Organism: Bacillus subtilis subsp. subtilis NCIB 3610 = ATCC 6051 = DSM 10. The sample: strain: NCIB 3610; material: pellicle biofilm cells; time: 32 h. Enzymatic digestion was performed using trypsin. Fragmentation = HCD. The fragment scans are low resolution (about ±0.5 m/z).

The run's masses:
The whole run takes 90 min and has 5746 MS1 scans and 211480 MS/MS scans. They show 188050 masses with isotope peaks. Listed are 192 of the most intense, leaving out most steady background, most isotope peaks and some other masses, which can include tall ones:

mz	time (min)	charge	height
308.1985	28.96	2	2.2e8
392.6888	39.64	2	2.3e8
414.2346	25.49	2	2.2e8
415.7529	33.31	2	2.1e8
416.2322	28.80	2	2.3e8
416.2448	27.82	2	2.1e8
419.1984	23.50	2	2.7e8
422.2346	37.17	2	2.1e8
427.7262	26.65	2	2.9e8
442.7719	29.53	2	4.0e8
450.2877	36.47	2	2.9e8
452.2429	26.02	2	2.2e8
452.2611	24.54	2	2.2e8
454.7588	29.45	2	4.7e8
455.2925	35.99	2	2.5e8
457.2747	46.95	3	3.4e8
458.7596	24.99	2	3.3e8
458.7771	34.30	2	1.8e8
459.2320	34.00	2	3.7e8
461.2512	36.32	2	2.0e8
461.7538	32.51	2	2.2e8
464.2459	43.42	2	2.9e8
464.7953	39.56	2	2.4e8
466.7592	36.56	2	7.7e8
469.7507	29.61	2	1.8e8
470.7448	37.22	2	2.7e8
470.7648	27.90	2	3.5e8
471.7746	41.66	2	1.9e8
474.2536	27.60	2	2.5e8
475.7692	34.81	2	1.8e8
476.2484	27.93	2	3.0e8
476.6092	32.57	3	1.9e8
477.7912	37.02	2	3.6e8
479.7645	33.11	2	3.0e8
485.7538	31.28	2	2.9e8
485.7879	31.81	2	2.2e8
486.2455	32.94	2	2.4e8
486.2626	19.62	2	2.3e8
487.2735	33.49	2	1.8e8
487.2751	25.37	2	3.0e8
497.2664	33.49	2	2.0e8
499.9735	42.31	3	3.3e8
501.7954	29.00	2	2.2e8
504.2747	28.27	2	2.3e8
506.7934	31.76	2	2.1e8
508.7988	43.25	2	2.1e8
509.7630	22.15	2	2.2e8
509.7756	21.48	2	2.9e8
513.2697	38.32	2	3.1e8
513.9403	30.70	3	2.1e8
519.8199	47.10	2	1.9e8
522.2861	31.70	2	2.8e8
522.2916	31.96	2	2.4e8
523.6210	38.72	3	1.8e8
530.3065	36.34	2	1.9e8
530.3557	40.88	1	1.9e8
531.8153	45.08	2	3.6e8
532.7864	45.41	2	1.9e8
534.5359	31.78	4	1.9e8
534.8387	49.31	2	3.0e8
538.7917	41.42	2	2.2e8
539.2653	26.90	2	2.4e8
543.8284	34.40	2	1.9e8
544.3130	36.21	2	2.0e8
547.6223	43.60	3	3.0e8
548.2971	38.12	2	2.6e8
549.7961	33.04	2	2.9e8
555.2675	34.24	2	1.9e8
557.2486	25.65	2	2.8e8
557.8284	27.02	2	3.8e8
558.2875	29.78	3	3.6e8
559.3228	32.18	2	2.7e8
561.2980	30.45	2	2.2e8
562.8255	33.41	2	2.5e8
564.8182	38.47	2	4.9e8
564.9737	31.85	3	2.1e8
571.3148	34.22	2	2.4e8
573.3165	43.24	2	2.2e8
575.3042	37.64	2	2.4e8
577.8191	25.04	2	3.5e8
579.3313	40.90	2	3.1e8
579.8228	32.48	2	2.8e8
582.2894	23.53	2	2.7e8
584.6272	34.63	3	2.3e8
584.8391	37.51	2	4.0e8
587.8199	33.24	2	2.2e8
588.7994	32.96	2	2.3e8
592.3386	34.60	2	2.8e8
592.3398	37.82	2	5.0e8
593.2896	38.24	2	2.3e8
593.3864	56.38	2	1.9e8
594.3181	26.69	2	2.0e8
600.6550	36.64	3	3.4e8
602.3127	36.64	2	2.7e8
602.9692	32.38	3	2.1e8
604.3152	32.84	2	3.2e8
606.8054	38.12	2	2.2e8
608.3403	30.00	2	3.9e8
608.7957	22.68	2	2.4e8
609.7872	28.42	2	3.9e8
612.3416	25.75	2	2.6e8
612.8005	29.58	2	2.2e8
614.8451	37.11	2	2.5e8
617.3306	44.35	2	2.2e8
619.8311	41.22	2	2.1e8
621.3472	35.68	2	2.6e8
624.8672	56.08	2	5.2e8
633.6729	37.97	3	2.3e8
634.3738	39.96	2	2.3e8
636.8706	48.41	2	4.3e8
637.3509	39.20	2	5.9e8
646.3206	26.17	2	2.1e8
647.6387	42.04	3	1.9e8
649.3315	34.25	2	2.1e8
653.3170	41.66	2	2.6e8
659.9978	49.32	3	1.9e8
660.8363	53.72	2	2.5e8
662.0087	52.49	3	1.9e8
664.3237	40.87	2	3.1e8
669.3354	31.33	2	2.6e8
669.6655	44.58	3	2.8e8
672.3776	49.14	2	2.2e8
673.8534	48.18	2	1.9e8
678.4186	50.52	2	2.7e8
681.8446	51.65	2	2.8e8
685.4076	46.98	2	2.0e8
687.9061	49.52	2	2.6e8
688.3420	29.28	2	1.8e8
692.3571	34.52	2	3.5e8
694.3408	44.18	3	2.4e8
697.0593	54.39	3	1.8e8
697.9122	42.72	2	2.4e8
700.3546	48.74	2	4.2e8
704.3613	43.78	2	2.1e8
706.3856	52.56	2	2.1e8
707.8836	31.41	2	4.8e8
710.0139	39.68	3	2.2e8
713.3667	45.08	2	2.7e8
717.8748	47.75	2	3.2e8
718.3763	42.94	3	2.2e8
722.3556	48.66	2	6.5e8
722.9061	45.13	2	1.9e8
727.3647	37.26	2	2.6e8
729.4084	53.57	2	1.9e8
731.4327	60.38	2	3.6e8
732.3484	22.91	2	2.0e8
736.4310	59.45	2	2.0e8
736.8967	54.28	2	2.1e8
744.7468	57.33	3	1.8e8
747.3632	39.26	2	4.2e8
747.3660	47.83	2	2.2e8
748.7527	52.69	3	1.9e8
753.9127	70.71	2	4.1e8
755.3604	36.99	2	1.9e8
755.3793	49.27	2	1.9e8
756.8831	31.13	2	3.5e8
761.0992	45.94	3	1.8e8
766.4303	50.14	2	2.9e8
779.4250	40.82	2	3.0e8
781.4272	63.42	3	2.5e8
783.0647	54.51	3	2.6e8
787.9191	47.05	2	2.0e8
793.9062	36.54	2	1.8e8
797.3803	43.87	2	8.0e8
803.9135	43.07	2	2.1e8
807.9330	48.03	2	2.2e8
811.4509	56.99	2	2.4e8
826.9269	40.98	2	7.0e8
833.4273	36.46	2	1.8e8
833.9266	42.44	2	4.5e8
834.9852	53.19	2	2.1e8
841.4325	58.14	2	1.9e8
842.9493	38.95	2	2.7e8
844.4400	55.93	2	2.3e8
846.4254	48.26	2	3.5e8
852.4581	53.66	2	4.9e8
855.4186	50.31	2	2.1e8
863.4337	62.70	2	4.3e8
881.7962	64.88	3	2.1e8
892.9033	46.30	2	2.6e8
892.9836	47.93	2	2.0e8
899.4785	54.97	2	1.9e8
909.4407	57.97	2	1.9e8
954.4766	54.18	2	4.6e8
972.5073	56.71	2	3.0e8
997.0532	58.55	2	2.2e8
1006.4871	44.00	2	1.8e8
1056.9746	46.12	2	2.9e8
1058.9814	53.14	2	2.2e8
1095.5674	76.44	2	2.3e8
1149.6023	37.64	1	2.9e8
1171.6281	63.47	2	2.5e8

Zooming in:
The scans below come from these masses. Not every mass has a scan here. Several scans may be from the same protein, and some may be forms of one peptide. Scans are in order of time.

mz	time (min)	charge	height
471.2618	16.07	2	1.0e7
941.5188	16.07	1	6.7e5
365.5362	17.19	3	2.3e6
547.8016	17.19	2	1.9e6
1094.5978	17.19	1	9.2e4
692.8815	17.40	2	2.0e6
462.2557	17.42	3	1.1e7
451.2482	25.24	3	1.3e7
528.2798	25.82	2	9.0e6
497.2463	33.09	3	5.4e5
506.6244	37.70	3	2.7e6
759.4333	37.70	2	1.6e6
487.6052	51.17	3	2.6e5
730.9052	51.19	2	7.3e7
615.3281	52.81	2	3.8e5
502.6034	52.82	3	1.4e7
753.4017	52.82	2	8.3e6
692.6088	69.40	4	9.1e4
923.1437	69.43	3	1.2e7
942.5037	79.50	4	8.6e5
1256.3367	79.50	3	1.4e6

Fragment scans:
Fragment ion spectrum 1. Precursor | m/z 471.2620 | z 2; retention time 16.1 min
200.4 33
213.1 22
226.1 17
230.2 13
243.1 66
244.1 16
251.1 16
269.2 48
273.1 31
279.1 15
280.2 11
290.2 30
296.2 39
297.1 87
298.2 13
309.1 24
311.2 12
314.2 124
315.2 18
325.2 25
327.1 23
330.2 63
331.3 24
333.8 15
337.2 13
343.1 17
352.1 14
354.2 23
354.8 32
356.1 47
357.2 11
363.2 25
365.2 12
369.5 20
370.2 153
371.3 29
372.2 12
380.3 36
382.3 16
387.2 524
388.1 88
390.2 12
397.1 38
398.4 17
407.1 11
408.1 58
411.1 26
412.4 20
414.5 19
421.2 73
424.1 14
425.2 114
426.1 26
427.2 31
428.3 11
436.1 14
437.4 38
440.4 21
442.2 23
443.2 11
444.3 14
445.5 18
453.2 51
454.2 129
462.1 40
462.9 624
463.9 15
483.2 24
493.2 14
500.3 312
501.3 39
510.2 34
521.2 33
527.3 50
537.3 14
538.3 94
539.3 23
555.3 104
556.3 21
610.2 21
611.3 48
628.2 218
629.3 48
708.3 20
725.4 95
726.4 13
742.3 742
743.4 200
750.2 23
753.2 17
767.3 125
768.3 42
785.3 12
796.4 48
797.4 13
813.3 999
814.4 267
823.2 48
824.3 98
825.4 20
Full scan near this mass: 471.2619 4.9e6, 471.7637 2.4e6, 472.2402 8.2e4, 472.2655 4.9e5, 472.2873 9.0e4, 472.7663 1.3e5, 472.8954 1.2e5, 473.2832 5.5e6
Candidates:
  KANQLPDR - secure, 99%
Protein: Oligopeptidase PepF (pepF, O31605)
Peak identities: 273.1 [y2-17], 290.2 [y2], 297.1 [b3-17], 314.2 [b3], 370.2 [y3-17], 371.3 [y3-17 isotope], 387.2 [y3], 388.1 [y3 isotope], 425.2 [b4-17], 426.1 [b4-17 isotope], 442.2 [b4], 483.2 [y4-17], 500.3 [y4], 501.3 [y4 isotope], 527.3 [a5], 538.3 [b5-17], 539.3 [b5-17 isotope], 555.3 [b5], 556.3 [b5 isotope], 610.2 [y5-18], 611.3 [y5-17], 628.2 [y5], 629.3 [y5 isotope], 725.4 [y6-17], 726.4 [y6-17 isotope], 742.3 [y6], 743.4 [y6 isotope], 767.3 [b7], 768.3 [b7 isotope], 796.4 [y7-17], 797.4 [y7-17 isotope], 813.3 [y7], 814.4 [y7 isotope]

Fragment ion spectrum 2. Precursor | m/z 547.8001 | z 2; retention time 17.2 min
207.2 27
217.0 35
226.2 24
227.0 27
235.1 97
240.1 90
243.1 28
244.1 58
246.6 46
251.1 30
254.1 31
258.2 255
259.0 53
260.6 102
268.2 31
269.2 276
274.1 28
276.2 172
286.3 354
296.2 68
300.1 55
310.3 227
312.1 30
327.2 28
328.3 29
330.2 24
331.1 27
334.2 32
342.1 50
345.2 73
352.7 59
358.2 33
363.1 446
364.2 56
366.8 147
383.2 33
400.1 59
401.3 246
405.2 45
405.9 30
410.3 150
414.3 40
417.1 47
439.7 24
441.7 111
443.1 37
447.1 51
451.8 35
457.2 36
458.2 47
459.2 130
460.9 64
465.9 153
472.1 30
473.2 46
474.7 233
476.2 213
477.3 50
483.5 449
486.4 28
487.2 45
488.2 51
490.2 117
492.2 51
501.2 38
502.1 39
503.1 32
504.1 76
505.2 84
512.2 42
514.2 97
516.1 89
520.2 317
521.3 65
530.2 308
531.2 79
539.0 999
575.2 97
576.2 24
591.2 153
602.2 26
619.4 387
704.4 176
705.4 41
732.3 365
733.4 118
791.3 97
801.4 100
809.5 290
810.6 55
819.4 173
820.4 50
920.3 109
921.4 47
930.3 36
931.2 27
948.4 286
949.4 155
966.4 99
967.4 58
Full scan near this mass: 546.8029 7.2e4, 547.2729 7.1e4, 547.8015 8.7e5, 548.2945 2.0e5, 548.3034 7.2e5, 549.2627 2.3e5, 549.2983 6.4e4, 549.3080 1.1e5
Candidates:
  ERPHVLSEK - secure, 99%
Protein: Oligopeptidase PepF (pepF, O31605)
Peak identities: 258.2 [a2], 260.6 [b4^2], 268.2 [b2-18], 269.2 [b2-17], 276.2 [y2], 310.3 [b5^2], 363.1 [y3], 364.2 [y3 isotope], 366.8 [b6^2], 383.2 [b3], 410.3 [b7^2], 459.2 [y4-17], 476.2 [y4], 477.3 [y4 isotope], 483.5 [y8^2], 502.1 [b4-18], 520.2 [b4], 521.3 [b4 isotope], 539.0 [parent-18^2], 575.2 [y5], 576.2 [y5 isotope], 619.4 [b5], 704.4 [a6], 732.3 [b6], 733.4 [b6 isotope], 801.4 [b7-18], 809.5 [y7], 810.6 [y7 isotope], 819.4 [b7], 820.4 [b7 isotope], 948.4 [b8], 949.4 [b8 isotope]

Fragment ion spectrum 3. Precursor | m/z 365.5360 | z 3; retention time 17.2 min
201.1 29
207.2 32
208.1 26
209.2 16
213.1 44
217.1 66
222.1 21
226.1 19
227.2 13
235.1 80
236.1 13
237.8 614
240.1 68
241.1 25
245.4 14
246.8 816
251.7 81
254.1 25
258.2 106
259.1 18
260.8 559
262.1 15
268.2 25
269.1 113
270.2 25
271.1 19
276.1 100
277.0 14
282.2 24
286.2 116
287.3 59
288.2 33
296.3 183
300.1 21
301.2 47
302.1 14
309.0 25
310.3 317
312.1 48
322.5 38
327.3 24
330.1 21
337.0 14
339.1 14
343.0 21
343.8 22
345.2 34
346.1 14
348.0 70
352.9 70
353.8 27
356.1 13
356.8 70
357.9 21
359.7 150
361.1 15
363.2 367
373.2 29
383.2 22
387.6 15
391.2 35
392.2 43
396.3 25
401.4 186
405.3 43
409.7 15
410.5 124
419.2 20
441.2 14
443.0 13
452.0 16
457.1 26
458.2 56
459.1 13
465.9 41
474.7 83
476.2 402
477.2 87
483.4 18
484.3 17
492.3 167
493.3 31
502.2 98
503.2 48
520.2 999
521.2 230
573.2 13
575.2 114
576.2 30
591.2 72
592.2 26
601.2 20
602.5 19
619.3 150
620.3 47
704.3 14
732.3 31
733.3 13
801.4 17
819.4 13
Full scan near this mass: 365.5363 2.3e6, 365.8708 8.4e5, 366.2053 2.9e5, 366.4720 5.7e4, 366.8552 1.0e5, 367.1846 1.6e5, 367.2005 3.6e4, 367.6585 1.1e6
The same neutral mass as scan 2, at another charge and at about the same time. The peaks in common include scan 2's b5, b5^2, b6, b7^2, y2, y3, y4 and y5.
Candidates:
  ERPHVLSEK - secure, 99%
Protein: Oligopeptidase PepF (pepF, O31605)
Peak identities: 251.7 [b4-18^2], 258.2 [a2 or y2-18], 260.8 [b4^2], 269.1 [b2-17], 276.1 [y2], 286.2 [b2], 310.3 [b5^2], 359.7 [parent-18^3], 363.2 [y3], 383.2 [b3], 401.4 [b7-18^2], 410.5 [b7^2], 476.2 [y4], 477.2 [y4 isotope], 502.2 [b4-18], 520.2 [b4], 521.2 [b4 isotope], 575.2 [y5], 576.2 [y5 isotope], 619.3 [b5], 620.3 [b5 isotope], 732.3 [b6], 733.3 [b6 isotope]

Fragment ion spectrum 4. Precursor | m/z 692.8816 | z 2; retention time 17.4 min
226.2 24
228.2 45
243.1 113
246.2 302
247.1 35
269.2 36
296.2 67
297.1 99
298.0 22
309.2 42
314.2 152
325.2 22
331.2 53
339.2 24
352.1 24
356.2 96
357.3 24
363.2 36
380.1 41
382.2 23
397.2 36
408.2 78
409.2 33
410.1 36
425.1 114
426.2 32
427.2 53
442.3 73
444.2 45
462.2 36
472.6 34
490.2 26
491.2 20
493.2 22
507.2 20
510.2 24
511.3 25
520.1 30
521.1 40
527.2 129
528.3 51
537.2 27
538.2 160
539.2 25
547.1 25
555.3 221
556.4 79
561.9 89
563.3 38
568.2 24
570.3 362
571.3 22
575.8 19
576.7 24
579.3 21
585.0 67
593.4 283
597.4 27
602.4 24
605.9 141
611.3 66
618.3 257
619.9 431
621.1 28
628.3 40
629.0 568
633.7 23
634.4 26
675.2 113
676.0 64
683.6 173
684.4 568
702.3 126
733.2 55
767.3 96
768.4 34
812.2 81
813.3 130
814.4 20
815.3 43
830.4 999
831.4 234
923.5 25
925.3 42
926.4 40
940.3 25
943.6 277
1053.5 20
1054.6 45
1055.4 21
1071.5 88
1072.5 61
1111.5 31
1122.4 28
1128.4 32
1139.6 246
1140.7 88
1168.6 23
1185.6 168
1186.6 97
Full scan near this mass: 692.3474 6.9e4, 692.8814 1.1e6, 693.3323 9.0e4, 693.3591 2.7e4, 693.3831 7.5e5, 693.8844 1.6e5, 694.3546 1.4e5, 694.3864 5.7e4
Relative to scan 1, the neutral mass is about 443.24 Da heavier. Recurring here: scan 1's b3, b4, b5 and b7. Moved by the same mass: that scan's y3 to 830.4 (y7 here), y4 to 943.6 (y8 here), y5 to 1071.5 (y9 here), y6 to 1185.6 (y10 here).
Candidates:
  KANQLPDRSEVK - secure, 99%
Protein: Oligopeptidase PepF (pepF, O31605)
Peak identities: 228.2 [y2-18], 246.2 [y2], 296.2 [b3-18], 297.1 [b3-17], 314.2 [b3], 425.1 [b4-17], 426.2 [b4-17 isotope], 442.3 [b4], 444.2 [y4-18], 462.2 [y4], 527.2 [a5 or y9-18^2], 538.2 [b5-17], 539.2 [b5-17 isotope], 555.3 [b5], 556.4 [b5 isotope], 570.3 [b10^2], 593.4 [y10^2], 618.3 [y5], 619.9 [b11^2 or y11-18^2], 629.0 [y11^2], 634.4 [b6-18], 767.3 [b7], 768.4 [b7 isotope], 813.3 [y7-17], 814.4 [y7-17 isotope], 830.4 [y7], 831.4 [y7 isotope], 923.5 [b8], 943.6 [y8], 1053.5 [y9-18], 1054.6 [y9-17], 1071.5 [y9], 1072.5 [y9 isotope], 1139.6 [b10], 1140.7 [b10 isotope], 1168.6 [y10-17], 1185.6 [y10], 1186.6 [y10 isotope]

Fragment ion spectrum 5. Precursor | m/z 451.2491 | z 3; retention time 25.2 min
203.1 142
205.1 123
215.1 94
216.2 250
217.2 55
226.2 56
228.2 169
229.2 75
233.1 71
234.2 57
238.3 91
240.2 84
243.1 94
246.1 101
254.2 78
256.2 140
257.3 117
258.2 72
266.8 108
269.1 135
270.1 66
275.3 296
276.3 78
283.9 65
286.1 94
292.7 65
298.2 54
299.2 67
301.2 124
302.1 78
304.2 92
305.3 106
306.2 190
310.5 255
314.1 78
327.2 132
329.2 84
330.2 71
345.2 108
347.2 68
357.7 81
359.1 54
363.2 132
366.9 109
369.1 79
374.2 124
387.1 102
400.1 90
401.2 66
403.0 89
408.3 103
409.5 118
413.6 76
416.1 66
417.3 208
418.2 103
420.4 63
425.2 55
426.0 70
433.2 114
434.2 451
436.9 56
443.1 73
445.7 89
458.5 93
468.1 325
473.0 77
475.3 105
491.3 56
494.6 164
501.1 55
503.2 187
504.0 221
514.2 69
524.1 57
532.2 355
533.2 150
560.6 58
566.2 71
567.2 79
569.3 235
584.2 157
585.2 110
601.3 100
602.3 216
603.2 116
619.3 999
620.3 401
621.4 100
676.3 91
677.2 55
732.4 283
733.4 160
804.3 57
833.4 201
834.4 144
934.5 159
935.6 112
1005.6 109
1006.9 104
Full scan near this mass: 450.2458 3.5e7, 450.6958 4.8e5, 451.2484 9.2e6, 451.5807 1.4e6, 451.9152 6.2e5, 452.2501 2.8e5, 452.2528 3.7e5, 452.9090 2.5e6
Candidates:
  NTMATTLSGTVKK - secure, 99%
Protein: Oligopeptidase PepF (pepF, O31605)
Peak identities: 216.2 [b2], 238.3 [y4^2], 266.8 [y5^2], 275.3 [y2], 310.5 [b6^2 or y6^2], 347.2 [b3], 366.9 [y7^2 or b7^2], 374.2 [y3], 400.1 [b4-18], 417.3 [y8^2], 468.1 [y9^2], 475.3 [y4], 501.1 [b5-18], 503.2 [y10^2], 514.2 [y5-18], 532.2 [y5], 533.2 [y5 isotope], 619.3 [y6 or y12^2], 732.4 [y7], 833.4 [y8], 934.5 [y9], 935.6 [y9 isotope], 1005.6 [y10]

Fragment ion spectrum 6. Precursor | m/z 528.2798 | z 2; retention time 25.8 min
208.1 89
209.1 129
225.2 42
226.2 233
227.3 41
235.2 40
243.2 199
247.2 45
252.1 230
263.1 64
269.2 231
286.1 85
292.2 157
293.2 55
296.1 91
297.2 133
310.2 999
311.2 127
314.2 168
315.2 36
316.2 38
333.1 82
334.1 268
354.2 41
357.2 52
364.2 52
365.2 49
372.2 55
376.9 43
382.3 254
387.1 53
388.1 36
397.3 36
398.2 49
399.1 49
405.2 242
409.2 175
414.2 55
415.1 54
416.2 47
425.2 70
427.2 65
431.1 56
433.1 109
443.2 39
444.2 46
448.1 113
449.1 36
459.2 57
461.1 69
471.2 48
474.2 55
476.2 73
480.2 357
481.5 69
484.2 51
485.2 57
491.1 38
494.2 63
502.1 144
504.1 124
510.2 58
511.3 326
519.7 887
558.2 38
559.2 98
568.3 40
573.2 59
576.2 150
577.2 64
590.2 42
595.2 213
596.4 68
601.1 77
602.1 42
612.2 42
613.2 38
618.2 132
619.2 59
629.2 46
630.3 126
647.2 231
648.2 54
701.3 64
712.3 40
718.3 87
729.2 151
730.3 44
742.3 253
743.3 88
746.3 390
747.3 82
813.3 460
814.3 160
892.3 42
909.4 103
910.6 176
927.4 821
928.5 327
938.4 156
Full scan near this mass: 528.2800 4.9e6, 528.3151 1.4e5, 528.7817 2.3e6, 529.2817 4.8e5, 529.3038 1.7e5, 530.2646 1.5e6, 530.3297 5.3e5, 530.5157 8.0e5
Candidates:
  KNAFDAVYK - secure, 99%
Protein: Oligopeptidase PepF (pepF, O31605)
Peak identities: 243.2 [b2], 286.1 [a3], 296.1 [b3-18], 297.2 [b3-17], 310.2 [y2], 314.2 [b3], 409.2 [y3], 443.2 [b4-18], 444.2 [b4-17], 461.1 [b4], 480.2 [y4], 519.7 [parent-18^2], 558.2 [b5-18], 559.2 [b5-17], 576.2 [b5], 595.2 [y5], 596.4 [y5 isotope], 629.2 [b6-18], 630.3 [b6-17], 647.2 [b6], 648.2 [b6 isotope], 718.3 [a7], 729.2 [b7-17], 730.3 [b7-17 isotope], 742.3 [y6], 743.3 [y6 isotope], 746.3 [b7], 747.3 [b7 isotope], 813.3 [y7], 814.3 [y7 isotope], 892.3 [b8-17], 909.4 [b8], 927.4 [y8], 928.5 [y8 isotope]

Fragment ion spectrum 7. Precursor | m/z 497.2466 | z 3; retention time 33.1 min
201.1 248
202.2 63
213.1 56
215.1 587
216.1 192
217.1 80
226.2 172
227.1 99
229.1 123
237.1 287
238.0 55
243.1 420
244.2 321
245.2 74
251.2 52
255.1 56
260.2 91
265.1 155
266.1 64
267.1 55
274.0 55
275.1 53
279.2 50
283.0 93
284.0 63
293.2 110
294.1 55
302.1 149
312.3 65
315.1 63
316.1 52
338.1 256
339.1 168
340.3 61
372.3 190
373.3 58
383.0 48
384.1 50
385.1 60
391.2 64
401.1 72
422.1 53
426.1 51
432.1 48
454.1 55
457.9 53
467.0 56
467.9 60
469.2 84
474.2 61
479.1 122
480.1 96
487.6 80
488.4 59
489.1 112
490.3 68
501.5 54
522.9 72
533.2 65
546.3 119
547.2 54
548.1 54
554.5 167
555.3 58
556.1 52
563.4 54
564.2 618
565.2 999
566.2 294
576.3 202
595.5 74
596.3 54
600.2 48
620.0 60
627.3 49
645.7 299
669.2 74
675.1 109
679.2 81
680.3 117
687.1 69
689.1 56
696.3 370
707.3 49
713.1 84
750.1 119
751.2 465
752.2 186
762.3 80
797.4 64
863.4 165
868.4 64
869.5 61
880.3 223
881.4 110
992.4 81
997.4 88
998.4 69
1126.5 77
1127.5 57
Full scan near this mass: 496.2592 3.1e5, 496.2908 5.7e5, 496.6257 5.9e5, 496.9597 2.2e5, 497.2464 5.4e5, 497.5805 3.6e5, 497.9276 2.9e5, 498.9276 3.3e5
Candidates:
  VTYEEAKDYMLK - secure, 99%
Protein: Oligopeptidase PepF (pepF, O31605)
Peak identities: 201.1 [b2], 243.1 [y2-17], 260.2 [y2], 338.1 [b6-18^2], 391.2 [y3], 469.2 [b8^2], 554.5 [y4], 564.2 [y9^2], 645.7 [y10^2], 696.3 [y11^2], 797.4 [y6], 868.4 [y7], 997.4 [y8], 998.4 [y8 isotope], 1126.5 [y9], 1127.5 [y9 isotope]

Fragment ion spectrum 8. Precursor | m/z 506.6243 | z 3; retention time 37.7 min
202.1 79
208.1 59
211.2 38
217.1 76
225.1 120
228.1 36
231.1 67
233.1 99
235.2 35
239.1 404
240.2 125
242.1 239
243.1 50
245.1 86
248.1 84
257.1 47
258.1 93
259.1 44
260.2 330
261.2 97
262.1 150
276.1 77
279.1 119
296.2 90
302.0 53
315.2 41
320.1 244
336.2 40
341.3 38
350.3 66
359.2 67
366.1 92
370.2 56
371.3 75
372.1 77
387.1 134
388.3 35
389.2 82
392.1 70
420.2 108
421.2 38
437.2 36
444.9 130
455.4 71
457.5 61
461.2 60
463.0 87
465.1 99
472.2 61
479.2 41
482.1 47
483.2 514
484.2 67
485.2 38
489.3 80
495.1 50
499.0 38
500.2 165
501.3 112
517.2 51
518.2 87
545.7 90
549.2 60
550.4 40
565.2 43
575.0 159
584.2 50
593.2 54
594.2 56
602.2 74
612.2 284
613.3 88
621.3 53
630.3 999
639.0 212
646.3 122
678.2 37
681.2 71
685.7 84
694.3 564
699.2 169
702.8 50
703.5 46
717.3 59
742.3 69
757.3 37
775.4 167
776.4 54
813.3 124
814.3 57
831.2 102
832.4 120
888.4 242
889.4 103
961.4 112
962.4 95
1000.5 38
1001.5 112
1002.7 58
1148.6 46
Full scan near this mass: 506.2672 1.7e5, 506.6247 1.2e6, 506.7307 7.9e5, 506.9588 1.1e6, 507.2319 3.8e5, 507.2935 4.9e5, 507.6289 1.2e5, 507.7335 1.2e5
Candidates:
  LQQFILEKEELK - secure, 99%
Protein: Oligopeptidase PepF (pepF, O31605)
Peak identities: 225.1 [b2-17], 242.1 [b2], 260.2 [y2], 370.2 [b3], 389.2 [y3], 444.9 [y7^2], 500.2 [b4-17 or y4-18], 517.2 [b4], 518.2 [y4], 565.2 [b9^2], 575.0 [y9^2], 612.2 [b5-18], 630.3 [b5 or b10^2], 639.0 [y10^2], 646.3 [y5], 694.3 [y11-18^2 or y11-17^2], 702.8 [y11^2], 775.4 [y6], 776.4 [y6 isotope], 888.4 [y7], 889.4 [y7 isotope], 1000.5 [b8], 1001.5 [y8], 1002.7 [y8 isotope], 1148.6 [y9]

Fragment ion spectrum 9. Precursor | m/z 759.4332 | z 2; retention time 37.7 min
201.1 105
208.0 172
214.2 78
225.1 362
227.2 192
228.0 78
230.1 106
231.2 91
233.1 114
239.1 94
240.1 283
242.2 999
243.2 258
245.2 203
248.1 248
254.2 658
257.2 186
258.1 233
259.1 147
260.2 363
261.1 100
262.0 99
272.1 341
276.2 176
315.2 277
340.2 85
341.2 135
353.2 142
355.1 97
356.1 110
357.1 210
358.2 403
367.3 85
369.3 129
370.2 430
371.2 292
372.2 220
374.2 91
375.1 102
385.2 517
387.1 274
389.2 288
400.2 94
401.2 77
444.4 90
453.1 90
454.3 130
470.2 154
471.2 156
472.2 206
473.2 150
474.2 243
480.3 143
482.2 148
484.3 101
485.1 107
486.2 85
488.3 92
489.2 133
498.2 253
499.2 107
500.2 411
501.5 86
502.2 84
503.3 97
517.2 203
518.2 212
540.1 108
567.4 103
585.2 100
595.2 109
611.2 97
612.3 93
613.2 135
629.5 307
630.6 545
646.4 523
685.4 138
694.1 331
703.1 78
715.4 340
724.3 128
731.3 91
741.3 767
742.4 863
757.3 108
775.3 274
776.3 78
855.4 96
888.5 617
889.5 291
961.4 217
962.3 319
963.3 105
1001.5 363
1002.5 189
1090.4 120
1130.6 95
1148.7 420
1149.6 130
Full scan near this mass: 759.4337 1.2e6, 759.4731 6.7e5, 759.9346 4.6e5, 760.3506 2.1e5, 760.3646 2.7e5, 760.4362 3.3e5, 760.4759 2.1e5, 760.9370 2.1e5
Same neutral mass as scan 8, at another charge and at about the same time. Recurring here: scan 8's y3, y4, y5, y6, y7, y8, y9 and y11^2.
Candidates:
  LQQFILEKEELK - secure, 99%
Protein: Oligopeptidase PepF (pepF, O31605)
Peak identities: 214.2 [a2], 225.1 [b2-17], 242.2 [b2 or y2-18], 260.2 [y2], 353.2 [b3-17], 370.2 [b3], 389.2 [y3], 501.5 [y8^2], 517.2 [b4], 518.2 [y4], 646.4 [y5], 703.1 [y11^2], 775.3 [y6], 776.3 [y6 isotope], 888.5 [y7], 889.5 [y7 isotope], 1001.5 [y8], 1002.5 [y8 isotope], 1130.6 [y9-18], 1148.7 [y9], 1149.6 [y9 isotope]

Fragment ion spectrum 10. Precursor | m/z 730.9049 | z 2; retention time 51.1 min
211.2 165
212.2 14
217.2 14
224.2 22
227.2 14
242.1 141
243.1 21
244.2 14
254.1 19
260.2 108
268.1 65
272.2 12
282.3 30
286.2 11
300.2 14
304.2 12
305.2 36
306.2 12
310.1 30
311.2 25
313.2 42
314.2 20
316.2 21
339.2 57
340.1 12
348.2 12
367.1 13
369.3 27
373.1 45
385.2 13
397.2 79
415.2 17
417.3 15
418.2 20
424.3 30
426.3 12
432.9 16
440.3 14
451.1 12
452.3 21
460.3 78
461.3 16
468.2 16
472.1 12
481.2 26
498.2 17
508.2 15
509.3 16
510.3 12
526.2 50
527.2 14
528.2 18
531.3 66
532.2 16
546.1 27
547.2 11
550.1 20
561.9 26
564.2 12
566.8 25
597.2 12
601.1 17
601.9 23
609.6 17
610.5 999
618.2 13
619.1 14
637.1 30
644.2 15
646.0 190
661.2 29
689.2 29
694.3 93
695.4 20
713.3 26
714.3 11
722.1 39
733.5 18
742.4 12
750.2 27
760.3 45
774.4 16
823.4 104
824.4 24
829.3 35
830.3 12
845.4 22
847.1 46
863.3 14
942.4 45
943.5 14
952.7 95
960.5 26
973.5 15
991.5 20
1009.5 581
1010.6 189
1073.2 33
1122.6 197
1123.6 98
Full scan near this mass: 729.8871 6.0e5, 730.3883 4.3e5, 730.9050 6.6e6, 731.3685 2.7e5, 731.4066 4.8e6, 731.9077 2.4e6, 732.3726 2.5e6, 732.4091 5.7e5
Candidates:
  GLAPLGEEYASILK - secure, 99%
Protein: Oligopeptidase PepF (pepF, O31605)
Peak identities: 224.2 [b3-18], 242.1 [b3], 260.2 [y2], 339.2 [b4], 373.1 [y3], 424.3 [a5], 452.3 [b5], 460.3 [y4], 461.3 [y4 isotope], 481.2 [a6], 531.3 [y5], 532.2 [y5 isotope], 561.9 [y10^2], 610.5 [y11^2], 646.0 [y12^2], 694.3 [y6], 695.4 [y6 isotope], 823.4 [y7], 824.4 [y7 isotope], 991.5 [y9-18], 1009.5 [y9], 1010.6 [y9 isotope], 1122.6 [y10], 1123.6 [y10 isotope]

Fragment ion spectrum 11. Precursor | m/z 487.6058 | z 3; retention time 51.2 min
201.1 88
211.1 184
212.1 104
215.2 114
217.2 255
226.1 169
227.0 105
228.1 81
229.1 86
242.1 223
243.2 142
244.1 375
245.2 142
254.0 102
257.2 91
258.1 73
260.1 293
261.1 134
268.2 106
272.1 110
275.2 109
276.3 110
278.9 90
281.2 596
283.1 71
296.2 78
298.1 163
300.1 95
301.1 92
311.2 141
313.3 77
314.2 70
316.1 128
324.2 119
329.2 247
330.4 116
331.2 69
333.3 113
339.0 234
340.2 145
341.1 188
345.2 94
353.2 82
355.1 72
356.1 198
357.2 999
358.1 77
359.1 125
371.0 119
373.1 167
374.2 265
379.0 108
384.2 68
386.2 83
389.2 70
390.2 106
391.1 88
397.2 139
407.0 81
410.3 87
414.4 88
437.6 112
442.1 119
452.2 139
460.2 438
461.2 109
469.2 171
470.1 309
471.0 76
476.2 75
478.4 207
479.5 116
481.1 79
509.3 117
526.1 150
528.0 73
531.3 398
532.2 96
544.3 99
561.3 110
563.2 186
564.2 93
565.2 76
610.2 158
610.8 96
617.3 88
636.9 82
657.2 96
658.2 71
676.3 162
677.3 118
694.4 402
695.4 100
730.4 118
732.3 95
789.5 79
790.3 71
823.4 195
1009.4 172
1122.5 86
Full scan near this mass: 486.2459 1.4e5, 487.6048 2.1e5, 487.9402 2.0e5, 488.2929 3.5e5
Same neutral mass as scan 10, in a different charge state and at about the same time. Recurring here: scan 10's y3, y4, y5, y6, y7, y9, y10 and y11^2.
Candidates:
  GLAPLGEEYASILK - secure, 99%
Protein: Oligopeptidase PepF (pepF, O31605)
Peak identities: 242.1 [b3 or y2-18], 260.1 [y2], 339.0 [b4], 355.1 [y3-18], 373.1 [y3], 384.2 [b8^2], 452.2 [b5], 460.2 [y4], 461.2 [y4 isotope], 509.3 [b6], 531.3 [y5], 532.2 [y5 isotope], 610.2 [y11^2], 694.4 [y6], 695.4 [y6 isotope], 823.4 [y7], 1009.4 [y9], 1122.5 [y10]

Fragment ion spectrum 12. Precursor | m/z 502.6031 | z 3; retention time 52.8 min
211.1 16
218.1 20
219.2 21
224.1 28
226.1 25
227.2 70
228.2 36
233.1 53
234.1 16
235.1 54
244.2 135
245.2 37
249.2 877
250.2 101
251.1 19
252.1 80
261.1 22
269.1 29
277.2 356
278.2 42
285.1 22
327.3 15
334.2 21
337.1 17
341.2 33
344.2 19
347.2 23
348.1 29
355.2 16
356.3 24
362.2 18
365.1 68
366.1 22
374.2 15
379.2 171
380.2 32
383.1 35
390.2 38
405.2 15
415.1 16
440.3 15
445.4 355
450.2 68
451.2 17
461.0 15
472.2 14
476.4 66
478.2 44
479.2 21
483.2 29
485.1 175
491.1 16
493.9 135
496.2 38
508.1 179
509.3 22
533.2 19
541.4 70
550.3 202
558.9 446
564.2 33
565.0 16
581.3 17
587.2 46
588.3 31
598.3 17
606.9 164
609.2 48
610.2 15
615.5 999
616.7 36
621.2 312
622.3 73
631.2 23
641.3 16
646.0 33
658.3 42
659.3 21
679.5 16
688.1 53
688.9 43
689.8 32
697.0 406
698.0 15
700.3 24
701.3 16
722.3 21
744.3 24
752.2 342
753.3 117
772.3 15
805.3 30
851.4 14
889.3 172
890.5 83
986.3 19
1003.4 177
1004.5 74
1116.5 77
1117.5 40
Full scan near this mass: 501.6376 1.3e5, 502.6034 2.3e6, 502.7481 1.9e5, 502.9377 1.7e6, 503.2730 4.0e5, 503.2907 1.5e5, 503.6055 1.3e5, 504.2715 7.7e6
Candidates:
  LYILNHMLEGFR - secure, 99%
Protein: Oligopeptidase PepF (pepF, O31605)
Peak identities: 249.2 [a2], 277.2 [b2], 379.2 [y3], 380.2 [y3 isotope], 390.2 [b3], 445.4 [y7^2], 493.9 [y8-17^2], 508.1 [y4], 509.3 [y4 isotope], 558.9 [y9^2], 564.2 [b9^2], 615.5 [y10^2], 621.2 [y5], 622.3 [y5 isotope], 697.0 [y11^2], 752.2 [y6], 753.3 [y6 isotope], 889.3 [y7], 890.5 [y7 isotope], 1003.4 [y8], 1004.5 [y8 isotope], 1116.5 [y9], 1117.5 [y9 isotope]

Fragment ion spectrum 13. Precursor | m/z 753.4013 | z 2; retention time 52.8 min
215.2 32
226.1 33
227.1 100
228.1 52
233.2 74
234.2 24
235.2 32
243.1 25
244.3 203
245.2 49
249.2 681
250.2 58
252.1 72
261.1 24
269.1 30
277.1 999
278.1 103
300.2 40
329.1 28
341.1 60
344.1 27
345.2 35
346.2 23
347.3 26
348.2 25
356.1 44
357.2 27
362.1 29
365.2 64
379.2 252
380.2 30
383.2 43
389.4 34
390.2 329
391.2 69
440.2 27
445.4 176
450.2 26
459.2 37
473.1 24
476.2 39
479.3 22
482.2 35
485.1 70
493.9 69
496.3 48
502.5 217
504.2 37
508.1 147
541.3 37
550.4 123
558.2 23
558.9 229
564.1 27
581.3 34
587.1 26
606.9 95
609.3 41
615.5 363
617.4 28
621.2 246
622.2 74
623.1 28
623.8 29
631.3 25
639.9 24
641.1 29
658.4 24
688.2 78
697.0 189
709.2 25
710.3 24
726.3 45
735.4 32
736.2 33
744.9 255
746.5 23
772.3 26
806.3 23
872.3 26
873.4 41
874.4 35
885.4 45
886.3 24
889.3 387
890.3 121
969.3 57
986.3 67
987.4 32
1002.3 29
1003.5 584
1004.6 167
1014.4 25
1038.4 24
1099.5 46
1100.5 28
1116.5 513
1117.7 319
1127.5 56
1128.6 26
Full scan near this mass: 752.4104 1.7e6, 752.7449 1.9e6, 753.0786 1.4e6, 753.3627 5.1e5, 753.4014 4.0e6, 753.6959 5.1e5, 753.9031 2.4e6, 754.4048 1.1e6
The same neutral mass as scan 12, at another charge and at about the same time. The peaks in common include that scan's y5, y7, y7^2, y8, y9, y9^2, y10^2 and y11^2.
Candidates:
  LYILNHMLEGFR - secure, 99%
Protein: Oligopeptidase PepF (pepF, O31605)
Peak identities: 249.2 [a2], 277.1 [b2], 379.2 [y3], 380.2 [y3 isotope], 390.2 [b3], 391.2 [b3 isotope], 445.4 [y7^2], 502.5 [y8^2], 508.1 [y4], 558.9 [y9^2], 615.5 [y10^2], 621.2 [y5], 622.2 [y5 isotope], 697.0 [y11^2], 735.4 [y6-17], 885.4 [b7], 886.3 [b7 isotope], 889.3 [y7], 890.3 [y7 isotope], 1003.5 [y8], 1004.6 [y8 isotope], 1116.5 [y9], 1117.7 [y9 isotope], 1127.5 [b9], 1128.6 [b9 isotope]

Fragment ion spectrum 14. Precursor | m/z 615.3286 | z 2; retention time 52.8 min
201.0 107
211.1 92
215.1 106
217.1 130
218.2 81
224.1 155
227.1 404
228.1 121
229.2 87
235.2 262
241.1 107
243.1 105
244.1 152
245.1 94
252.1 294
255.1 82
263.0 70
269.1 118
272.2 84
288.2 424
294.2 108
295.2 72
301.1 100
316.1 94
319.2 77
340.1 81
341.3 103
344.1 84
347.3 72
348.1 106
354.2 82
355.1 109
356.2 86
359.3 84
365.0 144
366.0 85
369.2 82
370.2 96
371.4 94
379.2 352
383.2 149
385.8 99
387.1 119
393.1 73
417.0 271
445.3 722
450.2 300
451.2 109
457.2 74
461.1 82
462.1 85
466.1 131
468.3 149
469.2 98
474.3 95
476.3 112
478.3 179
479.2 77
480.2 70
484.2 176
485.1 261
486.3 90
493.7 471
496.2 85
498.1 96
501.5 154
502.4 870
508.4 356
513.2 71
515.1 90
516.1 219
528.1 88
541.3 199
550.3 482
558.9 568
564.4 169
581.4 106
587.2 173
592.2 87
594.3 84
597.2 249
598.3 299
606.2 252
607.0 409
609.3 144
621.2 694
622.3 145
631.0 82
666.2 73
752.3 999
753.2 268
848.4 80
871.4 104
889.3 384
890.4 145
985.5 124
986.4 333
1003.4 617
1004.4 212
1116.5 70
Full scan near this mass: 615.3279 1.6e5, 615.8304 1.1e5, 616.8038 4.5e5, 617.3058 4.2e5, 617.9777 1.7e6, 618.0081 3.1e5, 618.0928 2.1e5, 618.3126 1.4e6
Compared with scan 12, the neutral mass is about 276.14 Da lighter. The two peak together, so the shorter may have broken off the longer in the ion source. The peaks in common include scan 12's y3, y5, y6, y7, y7^2, y8, y9 and y9^2.
Candidates:
  ILNHMLEGFR - secure, 99%
Protein: Oligopeptidase PepF (pepF, O31605)
Peak identities: 227.1 [b2], 341.3 [b3], 379.2 [y3], 445.3 [y7^2], 450.2 [a4], 478.3 [b4], 479.2 [b4 isotope], 502.4 [y8^2], 558.9 [y9^2], 592.2 [b5-17], 606.2 [parent-18^2], 609.3 [b5], 621.2 [y5], 622.3 [y5 isotope], 752.3 [y6], 753.2 [y6 isotope], 871.4 [y7-18], 889.3 [y7], 986.4 [y8-17], 1003.4 [y8], 1004.4 [y8 isotope], 1116.5 [y9]

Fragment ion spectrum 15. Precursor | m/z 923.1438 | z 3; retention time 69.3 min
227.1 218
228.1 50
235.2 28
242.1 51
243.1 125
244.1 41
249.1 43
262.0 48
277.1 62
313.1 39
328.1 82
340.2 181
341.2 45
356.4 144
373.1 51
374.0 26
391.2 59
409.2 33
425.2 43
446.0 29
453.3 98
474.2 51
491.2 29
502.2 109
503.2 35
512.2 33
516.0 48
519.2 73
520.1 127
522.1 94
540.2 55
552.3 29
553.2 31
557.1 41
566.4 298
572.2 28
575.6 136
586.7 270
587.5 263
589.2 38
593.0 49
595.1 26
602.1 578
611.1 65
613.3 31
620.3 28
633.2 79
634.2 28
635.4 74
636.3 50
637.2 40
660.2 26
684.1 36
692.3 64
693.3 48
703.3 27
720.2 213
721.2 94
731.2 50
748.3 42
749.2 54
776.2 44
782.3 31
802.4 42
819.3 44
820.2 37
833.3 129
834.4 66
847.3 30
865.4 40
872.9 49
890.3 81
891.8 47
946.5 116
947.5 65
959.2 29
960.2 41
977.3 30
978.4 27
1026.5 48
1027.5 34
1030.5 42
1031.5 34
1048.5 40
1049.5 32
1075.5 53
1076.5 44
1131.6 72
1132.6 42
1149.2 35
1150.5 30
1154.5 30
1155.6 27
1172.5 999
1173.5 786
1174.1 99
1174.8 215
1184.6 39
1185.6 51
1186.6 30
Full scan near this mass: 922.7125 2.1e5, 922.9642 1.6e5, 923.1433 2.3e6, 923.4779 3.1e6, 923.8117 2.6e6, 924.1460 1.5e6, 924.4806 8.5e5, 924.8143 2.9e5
Candidates:
  AGNLYTQAASATAYLVPEILSIEEDK - secure, 99%
Protein: Oligopeptidase PepF (pepF, O31605)
Peak identities: 243.1 [b3], 262.0 [y2], 328.1 [a4], 373.1 [y3-18], 502.2 [b5-17 or y4-18], 519.2 [b5], 520.1 [y4], 586.7 [y10^2], 602.1 [b13-18^2 or b6-18], 620.3 [b6], 633.2 [y5], 634.2 [y5 isotope], 703.3 [y6-17], 720.2 [y6], 721.2 [y6 isotope], 731.2 [b7-17], 748.3 [b7], 819.3 [b8], 833.3 [y7], 834.4 [y7 isotope], 890.3 [b9], 946.5 [y8], 947.5 [y8 isotope], 977.3 [b10], 1030.5 [b11-18], 1048.5 [b11], 1049.5 [b11 isotope], 1075.5 [y9], 1076.5 [y9 isotope], 1154.5 [y10-18], 1172.5 [y10], 1173.5 [y10 isotope]

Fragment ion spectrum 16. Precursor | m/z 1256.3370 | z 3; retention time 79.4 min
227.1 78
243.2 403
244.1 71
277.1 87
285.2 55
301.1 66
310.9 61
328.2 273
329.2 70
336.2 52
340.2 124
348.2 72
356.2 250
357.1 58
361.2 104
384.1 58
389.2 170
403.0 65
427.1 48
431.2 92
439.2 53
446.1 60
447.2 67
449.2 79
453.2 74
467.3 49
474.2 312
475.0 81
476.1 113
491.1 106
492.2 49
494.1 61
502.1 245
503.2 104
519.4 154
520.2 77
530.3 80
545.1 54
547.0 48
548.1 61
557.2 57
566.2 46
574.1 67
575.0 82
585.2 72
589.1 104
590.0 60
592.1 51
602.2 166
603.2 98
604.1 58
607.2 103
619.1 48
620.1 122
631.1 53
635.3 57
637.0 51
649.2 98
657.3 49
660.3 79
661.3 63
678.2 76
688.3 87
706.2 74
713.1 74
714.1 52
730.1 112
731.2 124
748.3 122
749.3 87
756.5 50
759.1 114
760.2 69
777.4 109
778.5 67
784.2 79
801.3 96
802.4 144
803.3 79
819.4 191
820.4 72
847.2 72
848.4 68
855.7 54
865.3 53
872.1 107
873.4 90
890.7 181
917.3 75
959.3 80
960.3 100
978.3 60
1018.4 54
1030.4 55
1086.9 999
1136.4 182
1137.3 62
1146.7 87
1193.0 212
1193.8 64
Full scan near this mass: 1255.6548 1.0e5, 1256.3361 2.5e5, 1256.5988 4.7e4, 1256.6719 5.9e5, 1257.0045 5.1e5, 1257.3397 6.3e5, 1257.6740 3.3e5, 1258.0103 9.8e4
Relative to scan 15, this peptide measures about 999.58 Da heavier. Shared peaks include that scan's b3, b5, b7 and b8. Moved by the same mass, divided by the ion's charge: scan 15's y10^2 to 1086.9 (y18^2 here).
Candidates:
  AGNLYTQAASATAYLVPEILSIEEDKLQQFILEK - secure, 99%
Protein: Oligopeptidase PepF (pepF, O31605)
Peak identities: 243.2 [b3], 328.2 [a4], 356.2 [b4], 357.1 [b4 isotope], 389.2 [y3], 502.1 [y4 or b5-17], 519.4 [b5], 602.2 [b6-18], 649.2 [y5], 731.2 [b7-17], 748.3 [b7], 777.4 [y6], 778.5 [y6 isotope], 801.3 [b8-18], 802.4 [b8-17], 803.3 [b8-17 isotope], 819.4 [b8], 820.4 [b8 isotope], 1086.9 [y18^2], 1136.4 [y19^2], 1146.7 [y9], 1193.0 [y20^2]

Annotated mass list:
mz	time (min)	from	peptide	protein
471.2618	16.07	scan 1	KANQLPDR	pepF
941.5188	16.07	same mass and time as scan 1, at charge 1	KANQLPDR	pepF
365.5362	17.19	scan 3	ERPHVLSEK	pepF
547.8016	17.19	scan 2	ERPHVLSEK	pepF
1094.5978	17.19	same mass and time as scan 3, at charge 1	ERPHVLSEK	pepF
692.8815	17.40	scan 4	KANQLPDRSEVK	pepF
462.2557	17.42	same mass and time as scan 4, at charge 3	KANQLPDRSEVK	pepF
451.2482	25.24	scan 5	NTMATTLSGTVKK	pepF
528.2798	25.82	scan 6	KNAFDAVYK	pepF
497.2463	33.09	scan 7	VTYEEAKDYMLK	pepF
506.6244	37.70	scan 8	LQQFILEKEELK	pepF
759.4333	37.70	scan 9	LQQFILEKEELK	pepF
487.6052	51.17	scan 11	GLAPLGEEYASILK	pepF
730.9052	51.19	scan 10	GLAPLGEEYASILK	pepF
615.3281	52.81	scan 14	ILNHMLEGFR	pepF
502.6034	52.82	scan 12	LYILNHMLEGFR	pepF
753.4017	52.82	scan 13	LYILNHMLEGFR	pepF
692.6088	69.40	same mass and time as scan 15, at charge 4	AGNLYTQAASATAYLVPEILSIEEDK	pepF
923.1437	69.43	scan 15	AGNLYTQAASATAYLVPEILSIEEDK	pepF
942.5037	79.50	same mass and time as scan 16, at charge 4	AGNLYTQAASATAYLVPEILSIEEDKLQQFILEK	pepF
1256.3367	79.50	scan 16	AGNLYTQAASATAYLVPEILSIEEDKLQQFILEK	pepF

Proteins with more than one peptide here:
- Scans 1, 2, 3, 4, 5, 6, 7, 8, 9, 10, 11, 12, 13, 14, 15 and 16: 12 peptides of Oligopeptidase PepF (pepF, O31605). These scans cover residues 67-78, 164-201, 213-221, 281-289, 296-308, 383-408 and 509-520 of its 670 residues.